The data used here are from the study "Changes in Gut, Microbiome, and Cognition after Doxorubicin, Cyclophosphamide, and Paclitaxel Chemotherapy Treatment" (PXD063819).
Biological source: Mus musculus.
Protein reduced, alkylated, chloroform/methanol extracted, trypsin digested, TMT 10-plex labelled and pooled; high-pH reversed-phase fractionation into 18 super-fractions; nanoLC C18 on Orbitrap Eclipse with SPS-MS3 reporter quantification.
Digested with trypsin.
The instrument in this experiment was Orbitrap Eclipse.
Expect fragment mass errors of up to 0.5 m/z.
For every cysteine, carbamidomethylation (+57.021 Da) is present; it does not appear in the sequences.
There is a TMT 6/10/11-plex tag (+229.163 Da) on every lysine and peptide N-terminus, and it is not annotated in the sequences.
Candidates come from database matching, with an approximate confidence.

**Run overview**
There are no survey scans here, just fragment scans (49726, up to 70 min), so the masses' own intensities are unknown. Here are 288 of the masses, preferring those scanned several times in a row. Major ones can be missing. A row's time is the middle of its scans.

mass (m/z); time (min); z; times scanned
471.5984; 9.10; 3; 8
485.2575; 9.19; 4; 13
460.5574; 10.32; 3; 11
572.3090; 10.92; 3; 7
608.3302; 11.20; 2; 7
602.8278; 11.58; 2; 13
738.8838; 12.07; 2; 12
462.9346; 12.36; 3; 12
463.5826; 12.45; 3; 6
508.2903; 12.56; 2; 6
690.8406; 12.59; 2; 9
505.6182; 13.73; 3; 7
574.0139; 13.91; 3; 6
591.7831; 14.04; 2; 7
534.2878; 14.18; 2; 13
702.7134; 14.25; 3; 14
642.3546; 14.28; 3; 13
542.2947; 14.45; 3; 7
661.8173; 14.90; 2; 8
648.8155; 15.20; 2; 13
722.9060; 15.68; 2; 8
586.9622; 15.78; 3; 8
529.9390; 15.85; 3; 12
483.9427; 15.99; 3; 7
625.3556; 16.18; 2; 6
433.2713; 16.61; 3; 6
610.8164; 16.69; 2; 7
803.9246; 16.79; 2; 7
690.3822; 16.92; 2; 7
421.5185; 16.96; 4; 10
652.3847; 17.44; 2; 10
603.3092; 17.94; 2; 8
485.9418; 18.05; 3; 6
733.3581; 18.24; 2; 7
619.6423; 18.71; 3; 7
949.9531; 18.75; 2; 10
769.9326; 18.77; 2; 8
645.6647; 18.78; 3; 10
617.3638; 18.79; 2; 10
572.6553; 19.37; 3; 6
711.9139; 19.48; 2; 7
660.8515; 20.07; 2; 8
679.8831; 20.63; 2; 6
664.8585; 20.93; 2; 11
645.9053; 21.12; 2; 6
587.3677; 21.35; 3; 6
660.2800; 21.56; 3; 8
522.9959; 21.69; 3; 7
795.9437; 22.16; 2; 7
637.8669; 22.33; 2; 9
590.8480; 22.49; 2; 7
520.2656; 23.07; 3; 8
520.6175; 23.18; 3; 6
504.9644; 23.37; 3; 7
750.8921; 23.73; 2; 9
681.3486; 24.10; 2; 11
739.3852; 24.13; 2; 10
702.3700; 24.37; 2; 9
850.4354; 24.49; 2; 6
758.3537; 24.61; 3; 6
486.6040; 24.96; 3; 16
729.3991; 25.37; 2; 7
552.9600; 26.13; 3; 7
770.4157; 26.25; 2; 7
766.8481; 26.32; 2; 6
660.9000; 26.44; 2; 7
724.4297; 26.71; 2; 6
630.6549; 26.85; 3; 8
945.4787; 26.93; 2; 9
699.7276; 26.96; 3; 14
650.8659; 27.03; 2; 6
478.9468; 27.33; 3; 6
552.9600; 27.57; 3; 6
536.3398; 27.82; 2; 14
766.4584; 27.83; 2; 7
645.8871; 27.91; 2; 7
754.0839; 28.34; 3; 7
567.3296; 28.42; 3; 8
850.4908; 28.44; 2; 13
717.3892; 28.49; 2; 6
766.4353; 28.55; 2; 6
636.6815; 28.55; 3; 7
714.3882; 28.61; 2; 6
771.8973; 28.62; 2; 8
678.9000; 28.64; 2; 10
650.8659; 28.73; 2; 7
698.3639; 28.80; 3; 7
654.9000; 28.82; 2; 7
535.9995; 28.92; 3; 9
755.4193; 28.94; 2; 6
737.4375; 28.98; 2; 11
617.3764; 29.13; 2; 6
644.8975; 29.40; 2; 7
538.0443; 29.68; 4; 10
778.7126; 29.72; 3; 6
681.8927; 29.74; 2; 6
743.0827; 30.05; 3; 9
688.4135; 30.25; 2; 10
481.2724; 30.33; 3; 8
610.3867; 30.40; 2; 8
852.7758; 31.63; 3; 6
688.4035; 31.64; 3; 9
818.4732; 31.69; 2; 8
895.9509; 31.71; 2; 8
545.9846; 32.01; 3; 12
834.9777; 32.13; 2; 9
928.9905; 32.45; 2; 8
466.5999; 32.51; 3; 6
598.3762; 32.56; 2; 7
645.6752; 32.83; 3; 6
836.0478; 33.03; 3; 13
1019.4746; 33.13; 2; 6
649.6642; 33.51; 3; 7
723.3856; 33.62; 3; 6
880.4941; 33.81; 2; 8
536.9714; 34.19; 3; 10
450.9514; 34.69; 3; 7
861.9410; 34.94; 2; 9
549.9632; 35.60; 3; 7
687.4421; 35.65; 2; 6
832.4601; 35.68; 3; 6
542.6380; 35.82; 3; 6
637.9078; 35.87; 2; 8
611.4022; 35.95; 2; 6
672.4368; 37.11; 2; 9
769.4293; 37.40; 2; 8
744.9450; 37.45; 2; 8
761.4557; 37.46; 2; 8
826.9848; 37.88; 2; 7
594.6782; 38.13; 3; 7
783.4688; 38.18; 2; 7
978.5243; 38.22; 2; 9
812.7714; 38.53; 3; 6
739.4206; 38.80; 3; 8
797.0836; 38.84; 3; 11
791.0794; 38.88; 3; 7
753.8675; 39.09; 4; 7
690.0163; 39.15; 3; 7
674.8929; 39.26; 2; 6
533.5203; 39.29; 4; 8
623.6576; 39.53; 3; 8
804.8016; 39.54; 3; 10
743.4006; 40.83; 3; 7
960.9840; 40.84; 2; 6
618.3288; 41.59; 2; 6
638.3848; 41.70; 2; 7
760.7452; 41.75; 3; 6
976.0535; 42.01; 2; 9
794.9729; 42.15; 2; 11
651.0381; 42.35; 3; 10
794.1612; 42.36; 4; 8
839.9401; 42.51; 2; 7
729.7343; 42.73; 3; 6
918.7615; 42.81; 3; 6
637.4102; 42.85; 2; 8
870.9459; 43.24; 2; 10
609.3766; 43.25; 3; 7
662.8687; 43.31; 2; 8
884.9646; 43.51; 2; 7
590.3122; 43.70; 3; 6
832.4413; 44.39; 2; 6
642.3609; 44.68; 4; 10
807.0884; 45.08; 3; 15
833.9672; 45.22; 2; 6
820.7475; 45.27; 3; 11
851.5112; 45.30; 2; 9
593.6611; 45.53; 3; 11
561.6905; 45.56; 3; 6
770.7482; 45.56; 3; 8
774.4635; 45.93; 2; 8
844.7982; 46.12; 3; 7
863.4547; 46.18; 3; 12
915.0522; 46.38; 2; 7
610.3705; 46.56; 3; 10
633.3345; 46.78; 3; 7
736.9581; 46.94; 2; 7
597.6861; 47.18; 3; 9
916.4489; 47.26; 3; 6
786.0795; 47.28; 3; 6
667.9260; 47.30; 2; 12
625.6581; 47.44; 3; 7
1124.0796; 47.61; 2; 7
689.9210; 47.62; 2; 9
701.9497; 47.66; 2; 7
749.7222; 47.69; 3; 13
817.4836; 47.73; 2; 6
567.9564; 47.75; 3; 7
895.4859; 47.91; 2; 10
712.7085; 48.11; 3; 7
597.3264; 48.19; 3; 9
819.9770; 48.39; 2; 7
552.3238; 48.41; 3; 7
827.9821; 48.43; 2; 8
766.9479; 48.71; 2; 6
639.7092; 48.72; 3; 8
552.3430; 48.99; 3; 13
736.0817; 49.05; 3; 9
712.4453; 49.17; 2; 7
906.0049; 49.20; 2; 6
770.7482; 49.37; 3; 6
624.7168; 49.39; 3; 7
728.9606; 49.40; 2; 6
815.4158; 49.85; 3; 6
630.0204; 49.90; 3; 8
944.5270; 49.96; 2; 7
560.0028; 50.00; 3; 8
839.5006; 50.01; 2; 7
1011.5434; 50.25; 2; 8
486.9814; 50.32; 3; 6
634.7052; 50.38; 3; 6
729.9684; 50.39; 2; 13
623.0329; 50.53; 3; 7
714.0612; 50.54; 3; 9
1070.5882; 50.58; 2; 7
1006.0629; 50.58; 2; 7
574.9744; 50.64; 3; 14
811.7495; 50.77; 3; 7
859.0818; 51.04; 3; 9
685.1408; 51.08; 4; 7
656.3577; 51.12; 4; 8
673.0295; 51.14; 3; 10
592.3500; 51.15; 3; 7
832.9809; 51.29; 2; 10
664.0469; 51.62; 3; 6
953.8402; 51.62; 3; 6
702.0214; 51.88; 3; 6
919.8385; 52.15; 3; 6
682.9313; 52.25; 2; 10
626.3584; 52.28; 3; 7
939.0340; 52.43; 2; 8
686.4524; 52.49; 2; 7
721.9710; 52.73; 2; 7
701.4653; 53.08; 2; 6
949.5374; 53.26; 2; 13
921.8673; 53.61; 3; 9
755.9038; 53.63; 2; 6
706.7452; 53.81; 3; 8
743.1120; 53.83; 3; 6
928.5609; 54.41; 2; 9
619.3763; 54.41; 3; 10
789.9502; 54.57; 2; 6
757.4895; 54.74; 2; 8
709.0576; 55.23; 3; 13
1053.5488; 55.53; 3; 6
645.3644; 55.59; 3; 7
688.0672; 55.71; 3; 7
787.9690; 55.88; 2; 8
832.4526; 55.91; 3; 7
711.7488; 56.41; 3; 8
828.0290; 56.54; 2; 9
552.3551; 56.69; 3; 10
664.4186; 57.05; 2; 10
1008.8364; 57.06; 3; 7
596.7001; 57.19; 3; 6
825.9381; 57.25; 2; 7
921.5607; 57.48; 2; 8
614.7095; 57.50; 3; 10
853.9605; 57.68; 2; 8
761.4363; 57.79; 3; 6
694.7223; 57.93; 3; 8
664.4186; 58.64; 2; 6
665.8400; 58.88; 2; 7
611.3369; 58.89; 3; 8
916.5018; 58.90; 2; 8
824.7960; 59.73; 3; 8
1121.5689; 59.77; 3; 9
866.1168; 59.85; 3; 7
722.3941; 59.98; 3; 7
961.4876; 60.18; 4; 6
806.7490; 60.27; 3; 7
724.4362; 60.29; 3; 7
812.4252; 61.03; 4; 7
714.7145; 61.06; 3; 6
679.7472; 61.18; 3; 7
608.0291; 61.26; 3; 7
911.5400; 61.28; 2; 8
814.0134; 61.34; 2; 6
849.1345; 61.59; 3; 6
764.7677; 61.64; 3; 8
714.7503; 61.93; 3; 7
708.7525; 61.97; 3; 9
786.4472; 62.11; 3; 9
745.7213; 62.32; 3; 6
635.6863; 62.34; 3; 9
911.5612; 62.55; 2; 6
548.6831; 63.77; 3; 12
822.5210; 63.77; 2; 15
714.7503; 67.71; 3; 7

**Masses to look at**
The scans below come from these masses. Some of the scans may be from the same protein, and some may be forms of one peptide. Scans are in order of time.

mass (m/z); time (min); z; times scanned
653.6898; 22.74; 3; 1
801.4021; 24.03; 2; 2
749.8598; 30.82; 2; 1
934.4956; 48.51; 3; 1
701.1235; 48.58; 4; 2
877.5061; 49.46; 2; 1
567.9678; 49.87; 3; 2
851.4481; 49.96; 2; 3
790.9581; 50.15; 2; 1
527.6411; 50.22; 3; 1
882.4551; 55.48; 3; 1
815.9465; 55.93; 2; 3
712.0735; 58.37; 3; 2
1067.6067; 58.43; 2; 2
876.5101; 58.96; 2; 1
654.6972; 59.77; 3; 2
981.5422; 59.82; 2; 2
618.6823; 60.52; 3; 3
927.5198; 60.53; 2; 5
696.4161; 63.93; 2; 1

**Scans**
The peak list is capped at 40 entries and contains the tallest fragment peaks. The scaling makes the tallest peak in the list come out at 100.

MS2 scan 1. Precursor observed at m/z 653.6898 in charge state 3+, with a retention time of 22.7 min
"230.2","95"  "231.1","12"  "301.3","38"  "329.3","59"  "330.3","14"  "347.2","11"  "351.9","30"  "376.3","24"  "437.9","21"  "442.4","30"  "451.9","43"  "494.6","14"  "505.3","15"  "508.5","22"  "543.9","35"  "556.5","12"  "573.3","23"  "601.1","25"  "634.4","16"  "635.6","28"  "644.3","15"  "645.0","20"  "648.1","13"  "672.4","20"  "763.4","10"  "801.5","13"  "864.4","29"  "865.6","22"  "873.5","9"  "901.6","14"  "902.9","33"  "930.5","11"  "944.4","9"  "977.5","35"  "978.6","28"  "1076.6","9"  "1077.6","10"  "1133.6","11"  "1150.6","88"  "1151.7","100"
Rank 1: KDAELANSVPEGDR, high, 99%
Source protein: Trehalase (Treh, Q9JLT2)
Interpreted peaks:
347.2,y3
351.9,b2^2+
451.9,b4^2+
508.5,b5^2+
543.9,b6^2+
573.3,y5
601.1,b7^2+
635.6,b8-H2O^2+
644.3,b8^2+
648.1,prec-H2O^3+
672.4,y6
873.5,y8
944.4,y9

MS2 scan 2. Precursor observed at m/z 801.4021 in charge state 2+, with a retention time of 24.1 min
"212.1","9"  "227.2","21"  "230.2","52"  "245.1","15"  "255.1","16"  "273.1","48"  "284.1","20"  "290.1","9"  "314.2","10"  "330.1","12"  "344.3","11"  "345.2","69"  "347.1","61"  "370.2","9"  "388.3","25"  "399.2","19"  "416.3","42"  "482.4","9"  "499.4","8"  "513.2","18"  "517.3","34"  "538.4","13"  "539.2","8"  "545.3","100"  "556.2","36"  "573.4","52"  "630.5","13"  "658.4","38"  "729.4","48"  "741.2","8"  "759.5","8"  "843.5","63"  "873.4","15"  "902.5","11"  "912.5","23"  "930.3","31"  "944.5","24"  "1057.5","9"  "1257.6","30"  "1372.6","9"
Relative to scan 1, the neutral mass is about 357.26 Da lighter. Shared peaks include scan 1's y3, y5, y8 and y9.
Rank 1: DAELANSVPEGDR, high, 99%
Source protein: Trehalase (Treh, Q9JLT2)
Interpreted peaks:
290.1,y2
330.1,y3-NH3
345.2,b1
347.1,y3
388.3,a2
416.3,b2
517.3,a3
545.3,b3
573.4,y5
630.5,a4
658.4,b4
729.4,b5
759.5,y7
843.5,b6
873.4,y8
912.5,b7-H2O
944.5,y9
1057.5,y10
1257.6,y12

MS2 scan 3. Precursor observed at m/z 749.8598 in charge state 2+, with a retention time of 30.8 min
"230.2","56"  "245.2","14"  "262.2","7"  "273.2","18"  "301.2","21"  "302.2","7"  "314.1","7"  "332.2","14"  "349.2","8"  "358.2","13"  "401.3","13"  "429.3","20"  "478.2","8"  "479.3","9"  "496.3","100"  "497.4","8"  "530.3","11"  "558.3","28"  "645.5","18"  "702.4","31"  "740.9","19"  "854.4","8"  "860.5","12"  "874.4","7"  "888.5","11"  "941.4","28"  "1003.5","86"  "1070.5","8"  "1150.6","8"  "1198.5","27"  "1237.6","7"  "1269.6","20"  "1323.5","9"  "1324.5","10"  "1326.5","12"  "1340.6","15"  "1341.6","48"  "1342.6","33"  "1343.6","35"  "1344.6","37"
Rank 1: AGAESGWDFSSR, high, 99%
Source protein: Trehalase (Treh, Q9JLT2)
Interpreted peaks:
245.2,y2-NH3
262.2,y2
273.2,a1
301.2,b1
332.2,y3-NH3
349.2,y3
358.2,b2
401.3,a3
429.3,b3
478.2,y4-H2O
496.3,y4
497.4,y4 iso1
530.3,a4
558.3,b4
645.5,b5
702.4,b6
740.9,prec-H2O^2+
854.4,y7
888.5,b7
941.4,y8
1003.5,b8
1070.5,y9
1150.6,b9
1198.5,y11
1237.6,b10
1324.5,b11

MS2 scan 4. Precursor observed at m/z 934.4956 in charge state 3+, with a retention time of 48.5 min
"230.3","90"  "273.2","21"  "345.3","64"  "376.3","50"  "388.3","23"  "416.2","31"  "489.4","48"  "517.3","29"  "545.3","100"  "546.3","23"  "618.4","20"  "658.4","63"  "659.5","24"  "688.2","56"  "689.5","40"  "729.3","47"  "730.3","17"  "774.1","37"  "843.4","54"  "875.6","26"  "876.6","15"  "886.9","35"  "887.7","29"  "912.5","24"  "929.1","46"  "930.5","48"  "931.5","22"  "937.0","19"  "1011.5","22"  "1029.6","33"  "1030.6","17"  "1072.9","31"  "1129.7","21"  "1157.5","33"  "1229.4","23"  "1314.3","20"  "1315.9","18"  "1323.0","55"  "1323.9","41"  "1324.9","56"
Compared with scan 2, the neutral mass is about 1199.68 Da heavier. The peaks in common include scan 2's b2, b3, b4, b5 and b6.
Rank 1: DAELANSVPEGDRETLWAELK, high, 99%
Source protein: Trehalase (Treh, Q9JLT2)
Interpreted peaks:
273.2,b3^2+
345.3,b1 or y4^2+
376.3,y1
388.3,a2
416.2,b2
489.4,y2
517.3,a3
545.3,b3
546.3,b3 iso1
618.4,y3
658.4,b4
659.5,b4 iso1
688.2,y9^2+
689.5,y4
729.3,b5
730.3,b5 iso1
774.1,y11^2+
843.4,b6
875.6,y5
876.6,y5 iso1
886.9,y13^2+
912.5,b7-H2O
930.5,b7
931.5,b7 iso1
1011.5,b8-H2O
1029.6,b8
1030.6,b8 iso1
1072.9,y17^2+
1157.5,b19^2+
1229.4,y20^2+

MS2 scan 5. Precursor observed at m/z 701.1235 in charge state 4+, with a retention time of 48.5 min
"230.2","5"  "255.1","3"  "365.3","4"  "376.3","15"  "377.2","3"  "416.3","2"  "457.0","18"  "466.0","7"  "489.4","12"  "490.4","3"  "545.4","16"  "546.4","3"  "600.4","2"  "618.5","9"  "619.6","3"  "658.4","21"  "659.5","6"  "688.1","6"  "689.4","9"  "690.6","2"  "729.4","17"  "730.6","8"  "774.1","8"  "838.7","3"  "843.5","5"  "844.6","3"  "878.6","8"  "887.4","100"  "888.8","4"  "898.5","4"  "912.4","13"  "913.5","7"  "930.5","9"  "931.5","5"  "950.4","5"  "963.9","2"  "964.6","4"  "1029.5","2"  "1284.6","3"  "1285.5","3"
Same neutral mass as scan 4, at another charge and at about the same time. Recurring here: scan 4's b8, y1, y2, y3, y4, y9^2+, y11^2+ and y13^2+.
Rank 1: DAELANSVPEGDRETLWAELK, high, 99%
Source protein: Trehalase (Treh, Q9JLT2)
Interpreted peaks:
376.3,y1
377.2,y1 iso1
416.3,b2
489.4,y2
490.4,y2 iso1
545.4,b3
546.4,b3 iso1
600.4,y3-H2O
618.5,y3
619.6,y3 iso1
658.4,b4
659.5,b4 iso1
688.1,y9^2+
689.4,y4
690.6,y4 iso1
729.4,b5
730.6,b5 iso1
774.1,y11^2+
838.7,y12^2+
843.5,b6
844.6,b6 iso1
887.4,y13^2+
898.5,b15-H2O^2+
912.4,b7-H2O
930.5,b7
931.5,b7 iso1
963.9,b16^2+
1029.5,b8

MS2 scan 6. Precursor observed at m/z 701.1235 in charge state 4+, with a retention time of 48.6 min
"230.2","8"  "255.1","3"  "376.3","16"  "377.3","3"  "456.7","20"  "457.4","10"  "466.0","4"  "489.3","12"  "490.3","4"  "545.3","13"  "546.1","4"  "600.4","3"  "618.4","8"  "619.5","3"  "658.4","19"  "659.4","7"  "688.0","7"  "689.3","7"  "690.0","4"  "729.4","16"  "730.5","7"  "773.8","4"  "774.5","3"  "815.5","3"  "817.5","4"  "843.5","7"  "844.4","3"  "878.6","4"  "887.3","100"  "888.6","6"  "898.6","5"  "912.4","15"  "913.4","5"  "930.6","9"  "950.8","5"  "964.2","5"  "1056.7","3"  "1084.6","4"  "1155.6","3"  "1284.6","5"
The same precursor as scan 5 and at about the same time. Recurring here: that scan's b6, b7, b16^2+, y1, y2, y3, y9^2+ and y13^2+.
Rank 1: DAELANSVPEGDRETLWAELK, high, 99%
Source protein: Trehalase (Treh, Q9JLT2)
Interpreted peaks:
376.3,y1
377.3,y1 iso1
489.3,y2
490.3,y2 iso1
545.3,b3
546.1,b3 iso1
600.4,y3-H2O
618.4,y3
658.4,b4
659.4,b4 iso1
688.0,y9^2+
729.4,b5
730.5,b5 iso1
815.5,a6
843.5,b6
844.4,b6 iso1
887.3,y13^2+
898.6,b15-H2O^2+
912.4,b7-H2O
930.6,b7
964.2,b16^2+

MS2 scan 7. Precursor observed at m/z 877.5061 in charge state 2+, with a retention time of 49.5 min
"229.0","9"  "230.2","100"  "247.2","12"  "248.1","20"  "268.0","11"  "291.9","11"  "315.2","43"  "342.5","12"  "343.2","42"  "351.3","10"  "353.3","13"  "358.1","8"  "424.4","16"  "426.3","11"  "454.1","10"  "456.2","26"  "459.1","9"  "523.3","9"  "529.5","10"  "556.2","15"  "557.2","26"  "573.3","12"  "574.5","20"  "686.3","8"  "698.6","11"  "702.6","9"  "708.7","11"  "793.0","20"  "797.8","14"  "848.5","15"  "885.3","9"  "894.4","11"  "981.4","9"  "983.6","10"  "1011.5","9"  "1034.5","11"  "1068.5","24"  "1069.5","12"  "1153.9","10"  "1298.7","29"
Rank 1: ILTYQYGIPTSLR, high, 99%
Source protein: Trehalase (Treh, Q9JLT2)
Interpreted peaks:
315.2,a1
343.2,b1
358.1,y3-NH3
456.2,b2
529.5,a3
556.2,y5-NH3
557.2,b3
573.3,y5
686.3,y6
848.5,b5
983.6,a6
1011.5,b6
1034.5,y9
1068.5,b7
1069.5,b7 iso1
1298.7,y11

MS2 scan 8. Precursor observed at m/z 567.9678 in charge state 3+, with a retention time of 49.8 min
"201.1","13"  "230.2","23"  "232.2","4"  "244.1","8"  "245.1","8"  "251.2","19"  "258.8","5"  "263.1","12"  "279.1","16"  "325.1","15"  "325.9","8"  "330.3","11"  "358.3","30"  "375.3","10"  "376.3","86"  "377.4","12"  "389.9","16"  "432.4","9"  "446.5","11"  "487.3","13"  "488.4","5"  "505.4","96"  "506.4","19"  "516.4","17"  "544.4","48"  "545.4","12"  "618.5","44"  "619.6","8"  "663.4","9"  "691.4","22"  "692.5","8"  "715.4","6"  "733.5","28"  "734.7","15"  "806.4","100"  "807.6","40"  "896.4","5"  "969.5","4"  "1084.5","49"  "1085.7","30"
Rank 1: GAWFDYDLEK, high, 99%
Source protein: Trehalase (Treh, Q9JLT2)
Interpreted peaks:
330.3,a2
358.3,b2
376.3,y1
377.4,y1 iso1
487.3,y2-H2O
505.4,y2
516.4,a3
544.4,b3
545.4,b3 iso1
618.5,y3
619.6,y3 iso1
663.4,a4
691.4,b4
692.5,b4 iso1
715.4,y4-H2O
733.5,y4
806.4,b5
896.4,y5
969.5,b6
1084.5,b7
1085.7,b7 iso1

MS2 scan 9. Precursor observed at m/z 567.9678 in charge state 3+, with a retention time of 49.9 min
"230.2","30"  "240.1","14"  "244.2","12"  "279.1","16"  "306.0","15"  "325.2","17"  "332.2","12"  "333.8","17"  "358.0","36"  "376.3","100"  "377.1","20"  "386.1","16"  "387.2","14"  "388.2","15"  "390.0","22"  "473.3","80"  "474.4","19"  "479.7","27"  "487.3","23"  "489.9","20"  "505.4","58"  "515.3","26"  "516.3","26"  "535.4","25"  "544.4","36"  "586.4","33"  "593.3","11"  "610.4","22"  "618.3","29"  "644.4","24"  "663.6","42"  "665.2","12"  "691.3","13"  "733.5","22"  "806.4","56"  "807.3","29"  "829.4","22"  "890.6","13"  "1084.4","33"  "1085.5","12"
The same precursor as scan 8 and at about the same time. Recurring here: scan 8's b3, b4, b5, b7, y1, y2, y3 and y4.
Rank 1: GAWFDYDLEK, high, 99%
Source protein: Trehalase (Treh, Q9JLT2)
Interpreted peaks:
358.0,b2
376.3,y1
377.1,y1 iso1
487.3,y2-H2O
505.4,y2
516.3,a3
544.4,b3
618.3,y3
663.6,b9^2+
691.3,b4
733.5,y4
806.4,b5
807.3,b5 iso1
1084.4,b7
1085.5,b7 iso1

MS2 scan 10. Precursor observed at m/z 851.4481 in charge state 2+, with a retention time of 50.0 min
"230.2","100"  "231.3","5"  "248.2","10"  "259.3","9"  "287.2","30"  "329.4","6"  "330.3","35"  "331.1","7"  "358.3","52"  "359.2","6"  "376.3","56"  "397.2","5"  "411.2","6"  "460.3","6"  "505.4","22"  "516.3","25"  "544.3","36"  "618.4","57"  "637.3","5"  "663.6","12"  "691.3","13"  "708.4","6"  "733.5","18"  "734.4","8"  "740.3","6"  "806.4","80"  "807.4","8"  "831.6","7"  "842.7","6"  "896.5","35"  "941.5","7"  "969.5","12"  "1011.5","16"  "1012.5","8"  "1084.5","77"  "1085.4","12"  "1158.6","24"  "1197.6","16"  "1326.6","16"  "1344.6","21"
The same neutral mass as scan 8, at another charge and at about the same time. Recurring here: that scan's b5, b6, b7, y1, y2, y3, y4 and y5.
Rank 1: GAWFDYDLEK, high, 99%
Source protein: Trehalase (Treh, Q9JLT2)
Interpreted peaks:
259.3,a1
287.2,b1
330.3,a2
358.3,b2
376.3,y1
505.4,y2
516.3,a3
544.3,b3
618.4,y3
691.3,b4
708.4,y9^2+
733.5,y4
734.4,y4 iso1
806.4,b5
807.4,b5 iso1
896.5,y5
941.5,a6
969.5,b6
1011.5,y6
1012.5,y6 iso1
1084.5,b7
1085.4,b7 iso1
1158.6,y7
1197.6,b8
1326.6,b9
1344.6,y8

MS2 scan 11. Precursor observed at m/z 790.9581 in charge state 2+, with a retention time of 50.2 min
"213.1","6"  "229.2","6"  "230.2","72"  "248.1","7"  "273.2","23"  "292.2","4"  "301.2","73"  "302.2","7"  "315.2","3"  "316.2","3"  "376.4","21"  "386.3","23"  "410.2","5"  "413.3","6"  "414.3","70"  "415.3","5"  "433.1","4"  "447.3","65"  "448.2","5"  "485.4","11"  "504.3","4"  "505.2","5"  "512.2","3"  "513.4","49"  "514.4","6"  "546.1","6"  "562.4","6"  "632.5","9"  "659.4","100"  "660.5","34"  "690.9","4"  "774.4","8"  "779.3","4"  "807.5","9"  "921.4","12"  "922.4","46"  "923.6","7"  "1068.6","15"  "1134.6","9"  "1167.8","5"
Rank 1: AIVFFDPDAK, high, 99%
Source protein: Hepatocyte nuclear factor 4-gamma (Hnf4g, Q9WUU6)
Interpreted peaks:
273.2,a1
301.2,b1
376.4,y1
386.3,a2
414.3,b2
415.3,b2 iso1
447.3,y2
448.2,y2 iso1
485.4,a3
513.4,b3
514.4,b3 iso1
562.4,y3
632.5,a4
659.4,y4
774.4,y5
807.5,b5
921.4,y6
922.4,b6
923.6,b6 iso1
1068.6,y7
1134.6,b8

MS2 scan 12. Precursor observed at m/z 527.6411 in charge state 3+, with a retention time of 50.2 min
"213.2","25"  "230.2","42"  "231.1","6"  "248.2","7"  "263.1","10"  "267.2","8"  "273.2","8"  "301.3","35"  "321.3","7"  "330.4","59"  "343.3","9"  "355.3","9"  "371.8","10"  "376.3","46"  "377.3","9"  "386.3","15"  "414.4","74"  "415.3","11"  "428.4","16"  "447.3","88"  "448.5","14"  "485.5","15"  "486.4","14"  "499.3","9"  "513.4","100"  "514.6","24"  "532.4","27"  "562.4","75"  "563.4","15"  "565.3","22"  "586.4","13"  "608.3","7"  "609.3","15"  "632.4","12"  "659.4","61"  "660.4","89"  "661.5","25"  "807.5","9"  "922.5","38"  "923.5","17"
Same neutral mass as scan 11, at another charge and at about the same time. Shared peaks include that scan's b2, b3, b5, b6, y1, y2, y3 and y4.
Rank 1: AIVFFDPDAK, high, 99%
Source protein: Hepatocyte nuclear factor 4-gamma (Hnf4g, Q9WUU6)
Interpreted peaks:
273.2,a1
301.3,b1
321.3,y4-H2O^2+
330.4,y4^2+
376.3,y1
377.3,y1 iso1
386.3,a2
414.4,b2
415.3,b2 iso1
447.3,y2
448.5,y2 iso1
485.5,a3
513.4,b3
514.6,b3 iso1
562.4,y3
563.4,y3 iso1
659.4,y4
660.4,b4
661.5,b4 iso1
807.5,b5
922.5,b6
923.5,b6 iso1

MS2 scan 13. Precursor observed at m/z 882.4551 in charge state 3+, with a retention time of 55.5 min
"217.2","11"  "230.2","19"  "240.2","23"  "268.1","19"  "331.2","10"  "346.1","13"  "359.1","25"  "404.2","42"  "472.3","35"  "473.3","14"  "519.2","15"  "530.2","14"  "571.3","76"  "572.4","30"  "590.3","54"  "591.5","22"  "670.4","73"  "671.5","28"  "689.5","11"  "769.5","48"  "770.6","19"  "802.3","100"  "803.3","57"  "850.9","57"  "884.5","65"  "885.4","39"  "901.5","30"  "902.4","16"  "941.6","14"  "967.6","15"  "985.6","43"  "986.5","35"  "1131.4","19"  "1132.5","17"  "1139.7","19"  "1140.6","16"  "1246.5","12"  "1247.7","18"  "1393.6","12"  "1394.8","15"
Rank 1: ELVVVDTPGIFDTEVPDADTQR, high, 99%
Source protein: GTPase IMAP family member 4 (Gimap4, Q99JY3)
Interpreted peaks:
331.2,a1
359.1,b1
404.2,y3
472.3,b2
473.3,b2 iso1
519.2,y4
571.3,b3
572.4,b3 iso1
590.3,y5
591.5,y5 iso1
670.4,b4
671.5,b4 iso1
769.5,b5
770.6,b5 iso1
802.3,y7
803.3,y7 iso1
884.5,b6
885.4,b6 iso1
901.5,y8
902.4,y8 iso1
967.6,b7-H2O
985.6,b7
986.5,b7 iso1
1131.4,y10
1132.5,y10 iso1
1139.7,b9
1140.6,b9 iso1
1246.5,y11
1393.6,y12

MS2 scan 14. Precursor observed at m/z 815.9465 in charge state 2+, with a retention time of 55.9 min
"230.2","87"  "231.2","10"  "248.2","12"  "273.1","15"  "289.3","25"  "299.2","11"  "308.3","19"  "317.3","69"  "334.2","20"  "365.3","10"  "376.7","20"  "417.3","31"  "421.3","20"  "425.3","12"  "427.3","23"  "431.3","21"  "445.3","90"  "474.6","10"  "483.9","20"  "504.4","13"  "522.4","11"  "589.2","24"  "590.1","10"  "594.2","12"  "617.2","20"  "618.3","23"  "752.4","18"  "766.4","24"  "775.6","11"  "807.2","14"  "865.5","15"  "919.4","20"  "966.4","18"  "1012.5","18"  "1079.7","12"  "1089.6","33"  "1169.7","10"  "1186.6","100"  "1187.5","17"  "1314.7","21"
Rank 1: SQPPLLTLMMDR, high, 99%
Source protein: Trehalase (Treh, Q9JLT2)
Interpreted peaks:
273.1,y2-NH3
289.3,a1
317.3,b1
417.3,a2
421.3,y3
427.3,b2-H2O
431.3,y7-H2O^2+
445.3,b2
594.2,y10^2+
752.4,b5
766.4,y6
807.2,prec-H2O^2+
865.5,b6
1079.7,b8
1089.6,y9
1169.7,y10-NH3
1186.6,y10
1187.5,y10 iso1
1314.7,y11

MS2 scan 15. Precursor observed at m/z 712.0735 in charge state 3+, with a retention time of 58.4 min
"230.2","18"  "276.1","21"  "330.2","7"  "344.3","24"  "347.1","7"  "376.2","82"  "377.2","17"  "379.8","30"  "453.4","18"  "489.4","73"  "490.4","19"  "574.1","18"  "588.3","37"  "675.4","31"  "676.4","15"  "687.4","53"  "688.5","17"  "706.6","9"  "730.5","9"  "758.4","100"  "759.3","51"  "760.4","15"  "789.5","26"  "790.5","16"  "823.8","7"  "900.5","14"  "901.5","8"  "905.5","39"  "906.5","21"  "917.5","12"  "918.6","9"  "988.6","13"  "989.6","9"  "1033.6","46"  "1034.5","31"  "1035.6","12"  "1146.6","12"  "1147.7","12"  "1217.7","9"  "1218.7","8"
Rank 1: TQEVAFQLAQNWIK, high, 99%
Source protein: Trehalase (Treh, Q9JLT2)
Interpreted peaks:
230.2,b2^2+
344.3,b4^2+
376.2,y1
377.2,y1 iso1
379.8,b5^2+
453.4,b6^2+
489.4,y2
490.4,y2 iso1
574.1,b8^2+
588.3,b3
675.4,y3
676.4,y3 iso1
687.4,b4
688.5,b4 iso1
730.5,b11^2+ or a5
758.4,b5
759.3,b5 iso1
789.5,y4
790.5,y4 iso1
823.8,b12^2+
900.5,y5-NH3
901.5,y5-NH3 iso1
905.5,b6
906.5,b6 iso1
917.5,y5
988.6,y6
989.6,y6 iso1
1033.6,b7
1034.5,b7 iso1
1146.6,b8
1217.7,b9
1218.7,b9 iso1

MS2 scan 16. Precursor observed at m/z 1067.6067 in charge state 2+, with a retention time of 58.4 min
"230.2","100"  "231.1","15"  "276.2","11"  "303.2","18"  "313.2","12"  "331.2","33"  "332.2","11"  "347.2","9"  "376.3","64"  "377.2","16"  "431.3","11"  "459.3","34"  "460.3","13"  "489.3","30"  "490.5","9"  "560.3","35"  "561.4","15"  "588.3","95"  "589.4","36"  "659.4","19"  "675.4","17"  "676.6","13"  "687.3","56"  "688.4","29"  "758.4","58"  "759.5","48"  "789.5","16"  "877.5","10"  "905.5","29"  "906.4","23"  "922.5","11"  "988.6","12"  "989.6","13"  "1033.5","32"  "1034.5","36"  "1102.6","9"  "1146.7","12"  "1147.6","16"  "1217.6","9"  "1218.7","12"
Same neutral mass as scan 15, at another charge and at about the same time. The peaks in common include scan 15's b7, b8, b9, y1, y2, y3, y4 and y6.
Rank 1: TQEVAFQLAQNWIK, high, 99%
Source protein: Trehalase (Treh, Q9JLT2)
Interpreted peaks:
303.2,a1
331.2,b1
376.3,y1
377.2,y1 iso1
431.3,a2
459.3,b2
460.3,b2 iso1
489.3,y2
490.5,y2 iso1
560.3,a3
588.3,b3
589.4,b3 iso1
659.4,a4
675.4,y3
687.3,b4
688.4,b4 iso1
758.4,b5
789.5,y4
877.5,a6
905.5,b6
988.6,y6
1033.5,b7
1146.7,b8
1217.6,b9

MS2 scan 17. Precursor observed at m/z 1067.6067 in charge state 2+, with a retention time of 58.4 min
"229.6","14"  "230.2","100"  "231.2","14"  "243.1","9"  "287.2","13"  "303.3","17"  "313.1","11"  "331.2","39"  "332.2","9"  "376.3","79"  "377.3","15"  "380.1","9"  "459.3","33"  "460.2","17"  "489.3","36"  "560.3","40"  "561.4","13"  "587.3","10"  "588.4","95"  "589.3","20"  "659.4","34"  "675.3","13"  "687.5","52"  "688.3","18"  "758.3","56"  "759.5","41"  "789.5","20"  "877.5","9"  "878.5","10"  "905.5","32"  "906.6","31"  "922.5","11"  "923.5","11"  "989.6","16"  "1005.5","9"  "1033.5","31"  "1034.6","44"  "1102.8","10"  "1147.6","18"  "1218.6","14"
Same precursor as scan 16 and at about the same time. Recurring here: that scan's b4, b5, b6, b7, y1, y2, y3 and y4.
Rank 1: TQEVAFQLAQNWIK, high, 99%
Source protein: Trehalase (Treh, Q9JLT2)
Interpreted peaks:
303.3,a1
331.2,b1
376.3,y1
377.3,y1 iso1
459.3,b2
489.3,y2
560.3,a3
588.4,b3
589.3,b3 iso1
659.4,a4
675.3,y3
687.5,b4
688.3,b4 iso1
758.3,b5
789.5,y4
877.5,a6
905.5,b6
1005.5,a7
1033.5,b7

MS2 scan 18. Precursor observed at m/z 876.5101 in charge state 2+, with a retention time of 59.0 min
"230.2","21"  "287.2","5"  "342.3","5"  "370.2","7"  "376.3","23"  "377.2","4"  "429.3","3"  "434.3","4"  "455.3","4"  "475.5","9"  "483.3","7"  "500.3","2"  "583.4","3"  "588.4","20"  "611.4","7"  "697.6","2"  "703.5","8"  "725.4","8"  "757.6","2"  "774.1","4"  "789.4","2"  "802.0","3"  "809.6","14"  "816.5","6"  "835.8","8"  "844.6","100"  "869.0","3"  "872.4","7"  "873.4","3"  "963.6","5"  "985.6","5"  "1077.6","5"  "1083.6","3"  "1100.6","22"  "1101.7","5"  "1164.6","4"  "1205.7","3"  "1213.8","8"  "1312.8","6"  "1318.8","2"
Rank 1: GM(+15.99)LQNFLDLVK, high, 99%
Source protein: Trehalase (Treh, Q9JLT2)
Interpreted peaks:
287.2,b1
376.3,y1
377.2,y1 iso1
434.3,b2
475.5,y2
588.4,y3
703.5,y4
789.4,b5
816.5,y5
963.6,y6
1077.6,y7
1164.6,b8
1205.7,y8
1318.8,y9

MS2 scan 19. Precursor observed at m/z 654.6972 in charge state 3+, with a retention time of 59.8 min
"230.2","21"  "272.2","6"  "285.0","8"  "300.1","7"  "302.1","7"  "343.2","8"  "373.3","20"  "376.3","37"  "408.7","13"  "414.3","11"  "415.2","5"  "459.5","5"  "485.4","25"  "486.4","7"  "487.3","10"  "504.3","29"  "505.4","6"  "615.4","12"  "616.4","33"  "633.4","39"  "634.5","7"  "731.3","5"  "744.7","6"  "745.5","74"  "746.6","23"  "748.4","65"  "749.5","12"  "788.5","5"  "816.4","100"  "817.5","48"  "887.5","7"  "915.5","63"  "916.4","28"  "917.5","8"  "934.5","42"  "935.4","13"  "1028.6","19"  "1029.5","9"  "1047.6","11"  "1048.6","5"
Rank 1: LAAMEAVLWDEQK, high, 99%
Source protein: Trehalase (Treh, Q9JLT2)
Interpreted peaks:
343.2,b1
373.3,b5^2+
376.3,y1
408.7,b6^2+
414.3,b2
485.4,b3
487.3,y2-NH3
504.3,y2
505.4,y2 iso1
615.4,y3-H2O
616.4,b4
633.4,y3
634.5,y3 iso1
731.3,y4-NH3
745.5,b5
746.6,b5 iso1
748.4,y4
749.5,y4 iso1
816.4,b6
817.5,b6 iso1
915.5,b7
934.5,y5
935.4,y5 iso1
1028.6,b8
1029.5,b8 iso1
1047.6,y6
1048.6,y6 iso1

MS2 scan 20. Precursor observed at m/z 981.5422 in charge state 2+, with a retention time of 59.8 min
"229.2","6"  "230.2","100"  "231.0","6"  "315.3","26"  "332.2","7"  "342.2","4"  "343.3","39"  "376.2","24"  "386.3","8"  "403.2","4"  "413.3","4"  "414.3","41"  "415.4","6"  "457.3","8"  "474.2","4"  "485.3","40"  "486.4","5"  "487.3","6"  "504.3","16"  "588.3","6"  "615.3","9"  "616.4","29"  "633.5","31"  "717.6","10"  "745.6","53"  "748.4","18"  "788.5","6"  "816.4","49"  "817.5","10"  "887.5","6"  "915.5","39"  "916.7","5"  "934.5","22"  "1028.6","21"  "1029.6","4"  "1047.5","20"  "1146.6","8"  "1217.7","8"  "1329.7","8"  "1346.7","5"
The same neutral mass as scan 19, at another charge and at about the same time. Recurring here: that scan's b7, b8, y1, y2, y3, y4, y5 and y6.
Rank 1: LAAMEAVLWDEQK, high, 99%
Source protein: Trehalase (Treh, Q9JLT2)
Interpreted peaks:
315.3,a1
343.3,b1
376.2,y1
386.3,a2
414.3,b2
415.4,b2 iso1
457.3,a3
485.3,b3
487.3,y2-NH3
504.3,y2
588.3,a4
615.3,y3-H2O
616.4,b4
633.5,y3
745.6,b5
748.4,y4
788.5,a6
816.4,b6
817.5,b6 iso1
887.5,a7
915.5,b7
916.7,b7 iso1
934.5,y5
1028.6,b8
1047.5,y6
1146.6,y7
1217.7,y8
1346.7,y9

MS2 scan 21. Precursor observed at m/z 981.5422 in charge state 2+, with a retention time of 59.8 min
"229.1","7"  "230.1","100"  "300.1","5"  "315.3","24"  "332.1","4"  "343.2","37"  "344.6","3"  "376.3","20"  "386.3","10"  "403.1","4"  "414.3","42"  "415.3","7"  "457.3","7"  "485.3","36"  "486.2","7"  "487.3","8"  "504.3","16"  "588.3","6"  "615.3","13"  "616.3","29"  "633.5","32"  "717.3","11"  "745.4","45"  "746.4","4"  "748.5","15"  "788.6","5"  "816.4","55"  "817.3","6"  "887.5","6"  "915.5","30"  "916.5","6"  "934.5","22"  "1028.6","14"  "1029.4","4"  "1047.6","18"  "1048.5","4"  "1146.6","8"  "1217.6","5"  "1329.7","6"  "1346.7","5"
Same precursor as scan 20 and at about the same time. Recurring here: that scan's y2, y3, y4, y5, y6, y7, y8 and y9.
Rank 1: LAAMEAVLWDEQK, high, 99%
Source protein: Trehalase (Treh, Q9JLT2)
Interpreted peaks:
315.3,a1
343.2,b1
376.3,y1
386.3,a2
414.3,b2
415.3,b2 iso1
457.3,a3
485.3,b3
486.2,b3 iso1
487.3,y2-NH3
504.3,y2
588.3,a4
615.3,y3-H2O
616.3,b4 or y3-NH3
633.5,y3
717.3,a5
745.4,b5
746.4,b5 iso1
748.5,y4
816.4,b6
817.3,b6 iso1
887.5,a7
915.5,b7
934.5,y5
1028.6,b8
1047.6,y6
1048.5,y6 iso1
1146.6,y7
1217.6,y8
1346.7,y9

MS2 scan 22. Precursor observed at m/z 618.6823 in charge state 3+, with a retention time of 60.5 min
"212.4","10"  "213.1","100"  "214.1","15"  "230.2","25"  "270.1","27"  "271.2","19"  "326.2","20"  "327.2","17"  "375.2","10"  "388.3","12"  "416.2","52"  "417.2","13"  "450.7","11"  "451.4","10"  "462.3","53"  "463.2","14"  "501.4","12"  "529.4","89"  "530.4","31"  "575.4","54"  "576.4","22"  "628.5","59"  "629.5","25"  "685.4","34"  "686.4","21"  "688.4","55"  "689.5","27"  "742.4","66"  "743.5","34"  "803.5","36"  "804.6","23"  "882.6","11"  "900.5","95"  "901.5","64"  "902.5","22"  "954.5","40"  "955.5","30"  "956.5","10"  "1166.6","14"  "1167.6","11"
Rank 1: WLVGGPDPDLLSSIR, high, 99%
Source protein: Trehalase (Treh, Q9JLT2)
Interpreted peaks:
270.1,y2-H2O
375.2,y3
388.3,a1
416.2,b1
417.2,b1 iso1
450.7,y8^2+
462.3,y4
463.2,y4 iso1
501.4,a2
529.4,b2
530.4,b2 iso1
575.4,y5
576.4,y5 iso1
628.5,b3
629.5,b3 iso1
685.4,b4
688.4,y6
689.5,y6 iso1
742.4,b5
743.5,b5 iso1
803.5,y7
804.6,y7 iso1
900.5,y8
901.5,y8 iso1
954.5,b7
955.5,b7 iso1
1166.6,b9
1167.6,b9 iso1

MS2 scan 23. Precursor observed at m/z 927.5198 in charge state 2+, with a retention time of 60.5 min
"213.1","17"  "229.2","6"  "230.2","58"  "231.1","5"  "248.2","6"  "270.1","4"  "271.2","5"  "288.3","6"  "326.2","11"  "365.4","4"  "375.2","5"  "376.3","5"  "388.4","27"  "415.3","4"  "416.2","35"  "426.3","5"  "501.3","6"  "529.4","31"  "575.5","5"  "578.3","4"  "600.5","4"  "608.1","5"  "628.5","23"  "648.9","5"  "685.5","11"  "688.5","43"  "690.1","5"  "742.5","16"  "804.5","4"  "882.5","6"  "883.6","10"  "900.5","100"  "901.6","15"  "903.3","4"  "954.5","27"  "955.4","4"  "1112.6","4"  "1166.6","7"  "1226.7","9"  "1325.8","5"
The same neutral mass as scan 22, in a different charge state and at about the same time. Recurring here: scan 22's b4, b5, b7, b9, y3, y5, y6 and y8.
Rank 1: WLVGGPDPDLLSSIR, high, 99%
Source protein: Trehalase (Treh, Q9JLT2)
Interpreted peaks:
271.2,y2-NH3
288.3,y2
375.2,y3
388.4,a1
416.2,b1
501.3,a2
529.4,b2
575.5,y5
600.5,a3
628.5,b3
685.5,b4
688.5,y6
742.5,b5
882.5,y8-H2O
883.6,y8-NH3
900.5,y8
901.6,y8 iso1
954.5,b7
955.4,b7 iso1
1112.6,y10
1166.6,b9
1226.7,y12
1325.8,y13

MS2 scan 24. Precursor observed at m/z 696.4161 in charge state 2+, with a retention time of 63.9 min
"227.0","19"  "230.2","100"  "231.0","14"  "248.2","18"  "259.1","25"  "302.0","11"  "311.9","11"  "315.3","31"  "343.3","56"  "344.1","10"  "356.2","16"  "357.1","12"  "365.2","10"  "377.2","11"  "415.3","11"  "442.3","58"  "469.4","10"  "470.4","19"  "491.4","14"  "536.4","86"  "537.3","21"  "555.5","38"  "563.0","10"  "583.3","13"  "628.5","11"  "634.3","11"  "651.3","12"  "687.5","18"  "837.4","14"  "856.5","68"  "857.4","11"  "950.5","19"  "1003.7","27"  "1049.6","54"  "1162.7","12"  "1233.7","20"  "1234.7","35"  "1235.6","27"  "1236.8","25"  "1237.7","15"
Rank 1: IVIWDFLTR, high, 99%
Source protein: Retinoblastoma-binding protein 5 (Rbbp5, Q8BX09)
Interpreted peaks:
259.1,y2-NH3
315.3,a1
343.3,b1
442.3,b2
536.4,y4
537.3,y4 iso1
555.5,b3
634.3,y5-NH3
651.3,y5
687.5,prec-H2O^2+
837.4,y6
856.5,b5
857.4,b5 iso1
950.5,y7
1003.7,b6
1049.6,y8

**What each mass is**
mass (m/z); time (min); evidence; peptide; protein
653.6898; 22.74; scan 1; KDAELANSVPEGDR; Treh
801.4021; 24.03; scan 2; DAELANSVPEGDR; Treh
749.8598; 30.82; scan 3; AGAESGWDFSSR; Treh
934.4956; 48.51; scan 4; DAELANSVPEGDRETLWAELK; Treh
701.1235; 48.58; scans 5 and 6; DAELANSVPEGDRETLWAELK; Treh
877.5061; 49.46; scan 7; ILTYQYGIPTSLR; Treh
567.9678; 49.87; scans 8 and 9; GAWFDYDLEK; Treh
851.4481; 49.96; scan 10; GAWFDYDLEK; Treh
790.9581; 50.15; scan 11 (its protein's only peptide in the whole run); AIVFFDPDAK; Hnf4g (rests on one peptide)
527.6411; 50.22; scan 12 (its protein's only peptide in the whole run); AIVFFDPDAK; Hnf4g (rests on one peptide)
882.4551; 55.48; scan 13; ELVVVDTPGIFDTEVPDADTQR; Gimap4
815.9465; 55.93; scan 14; SQPPLLTLMMDR; Treh
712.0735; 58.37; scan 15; TQEVAFQLAQNWIK; Treh
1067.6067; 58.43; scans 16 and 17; TQEVAFQLAQNWIK; Treh
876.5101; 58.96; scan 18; GM(+15.99)LQNFLDLVK; Treh
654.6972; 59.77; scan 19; LAAMEAVLWDEQK; Treh
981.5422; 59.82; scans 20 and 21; LAAMEAVLWDEQK; Treh
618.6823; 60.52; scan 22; WLVGGPDPDLLSSIR; Treh
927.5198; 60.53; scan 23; WLVGGPDPDLLSSIR; Treh
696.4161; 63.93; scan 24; IVIWDFLTR; Rbbp5

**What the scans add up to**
- Scans 1, 2, 3, 4, 5, 6, 7, 8, 9, 10, 14, 15, 16, 17, 18, 19, 20, 21, 22 and 23: 11 peptides of Trehalase (Treh, Q9JLT2). These scans cover residues 192-202, 219-230, 289-337, 381-403, 441-453 and 484-497 of its 576 residues.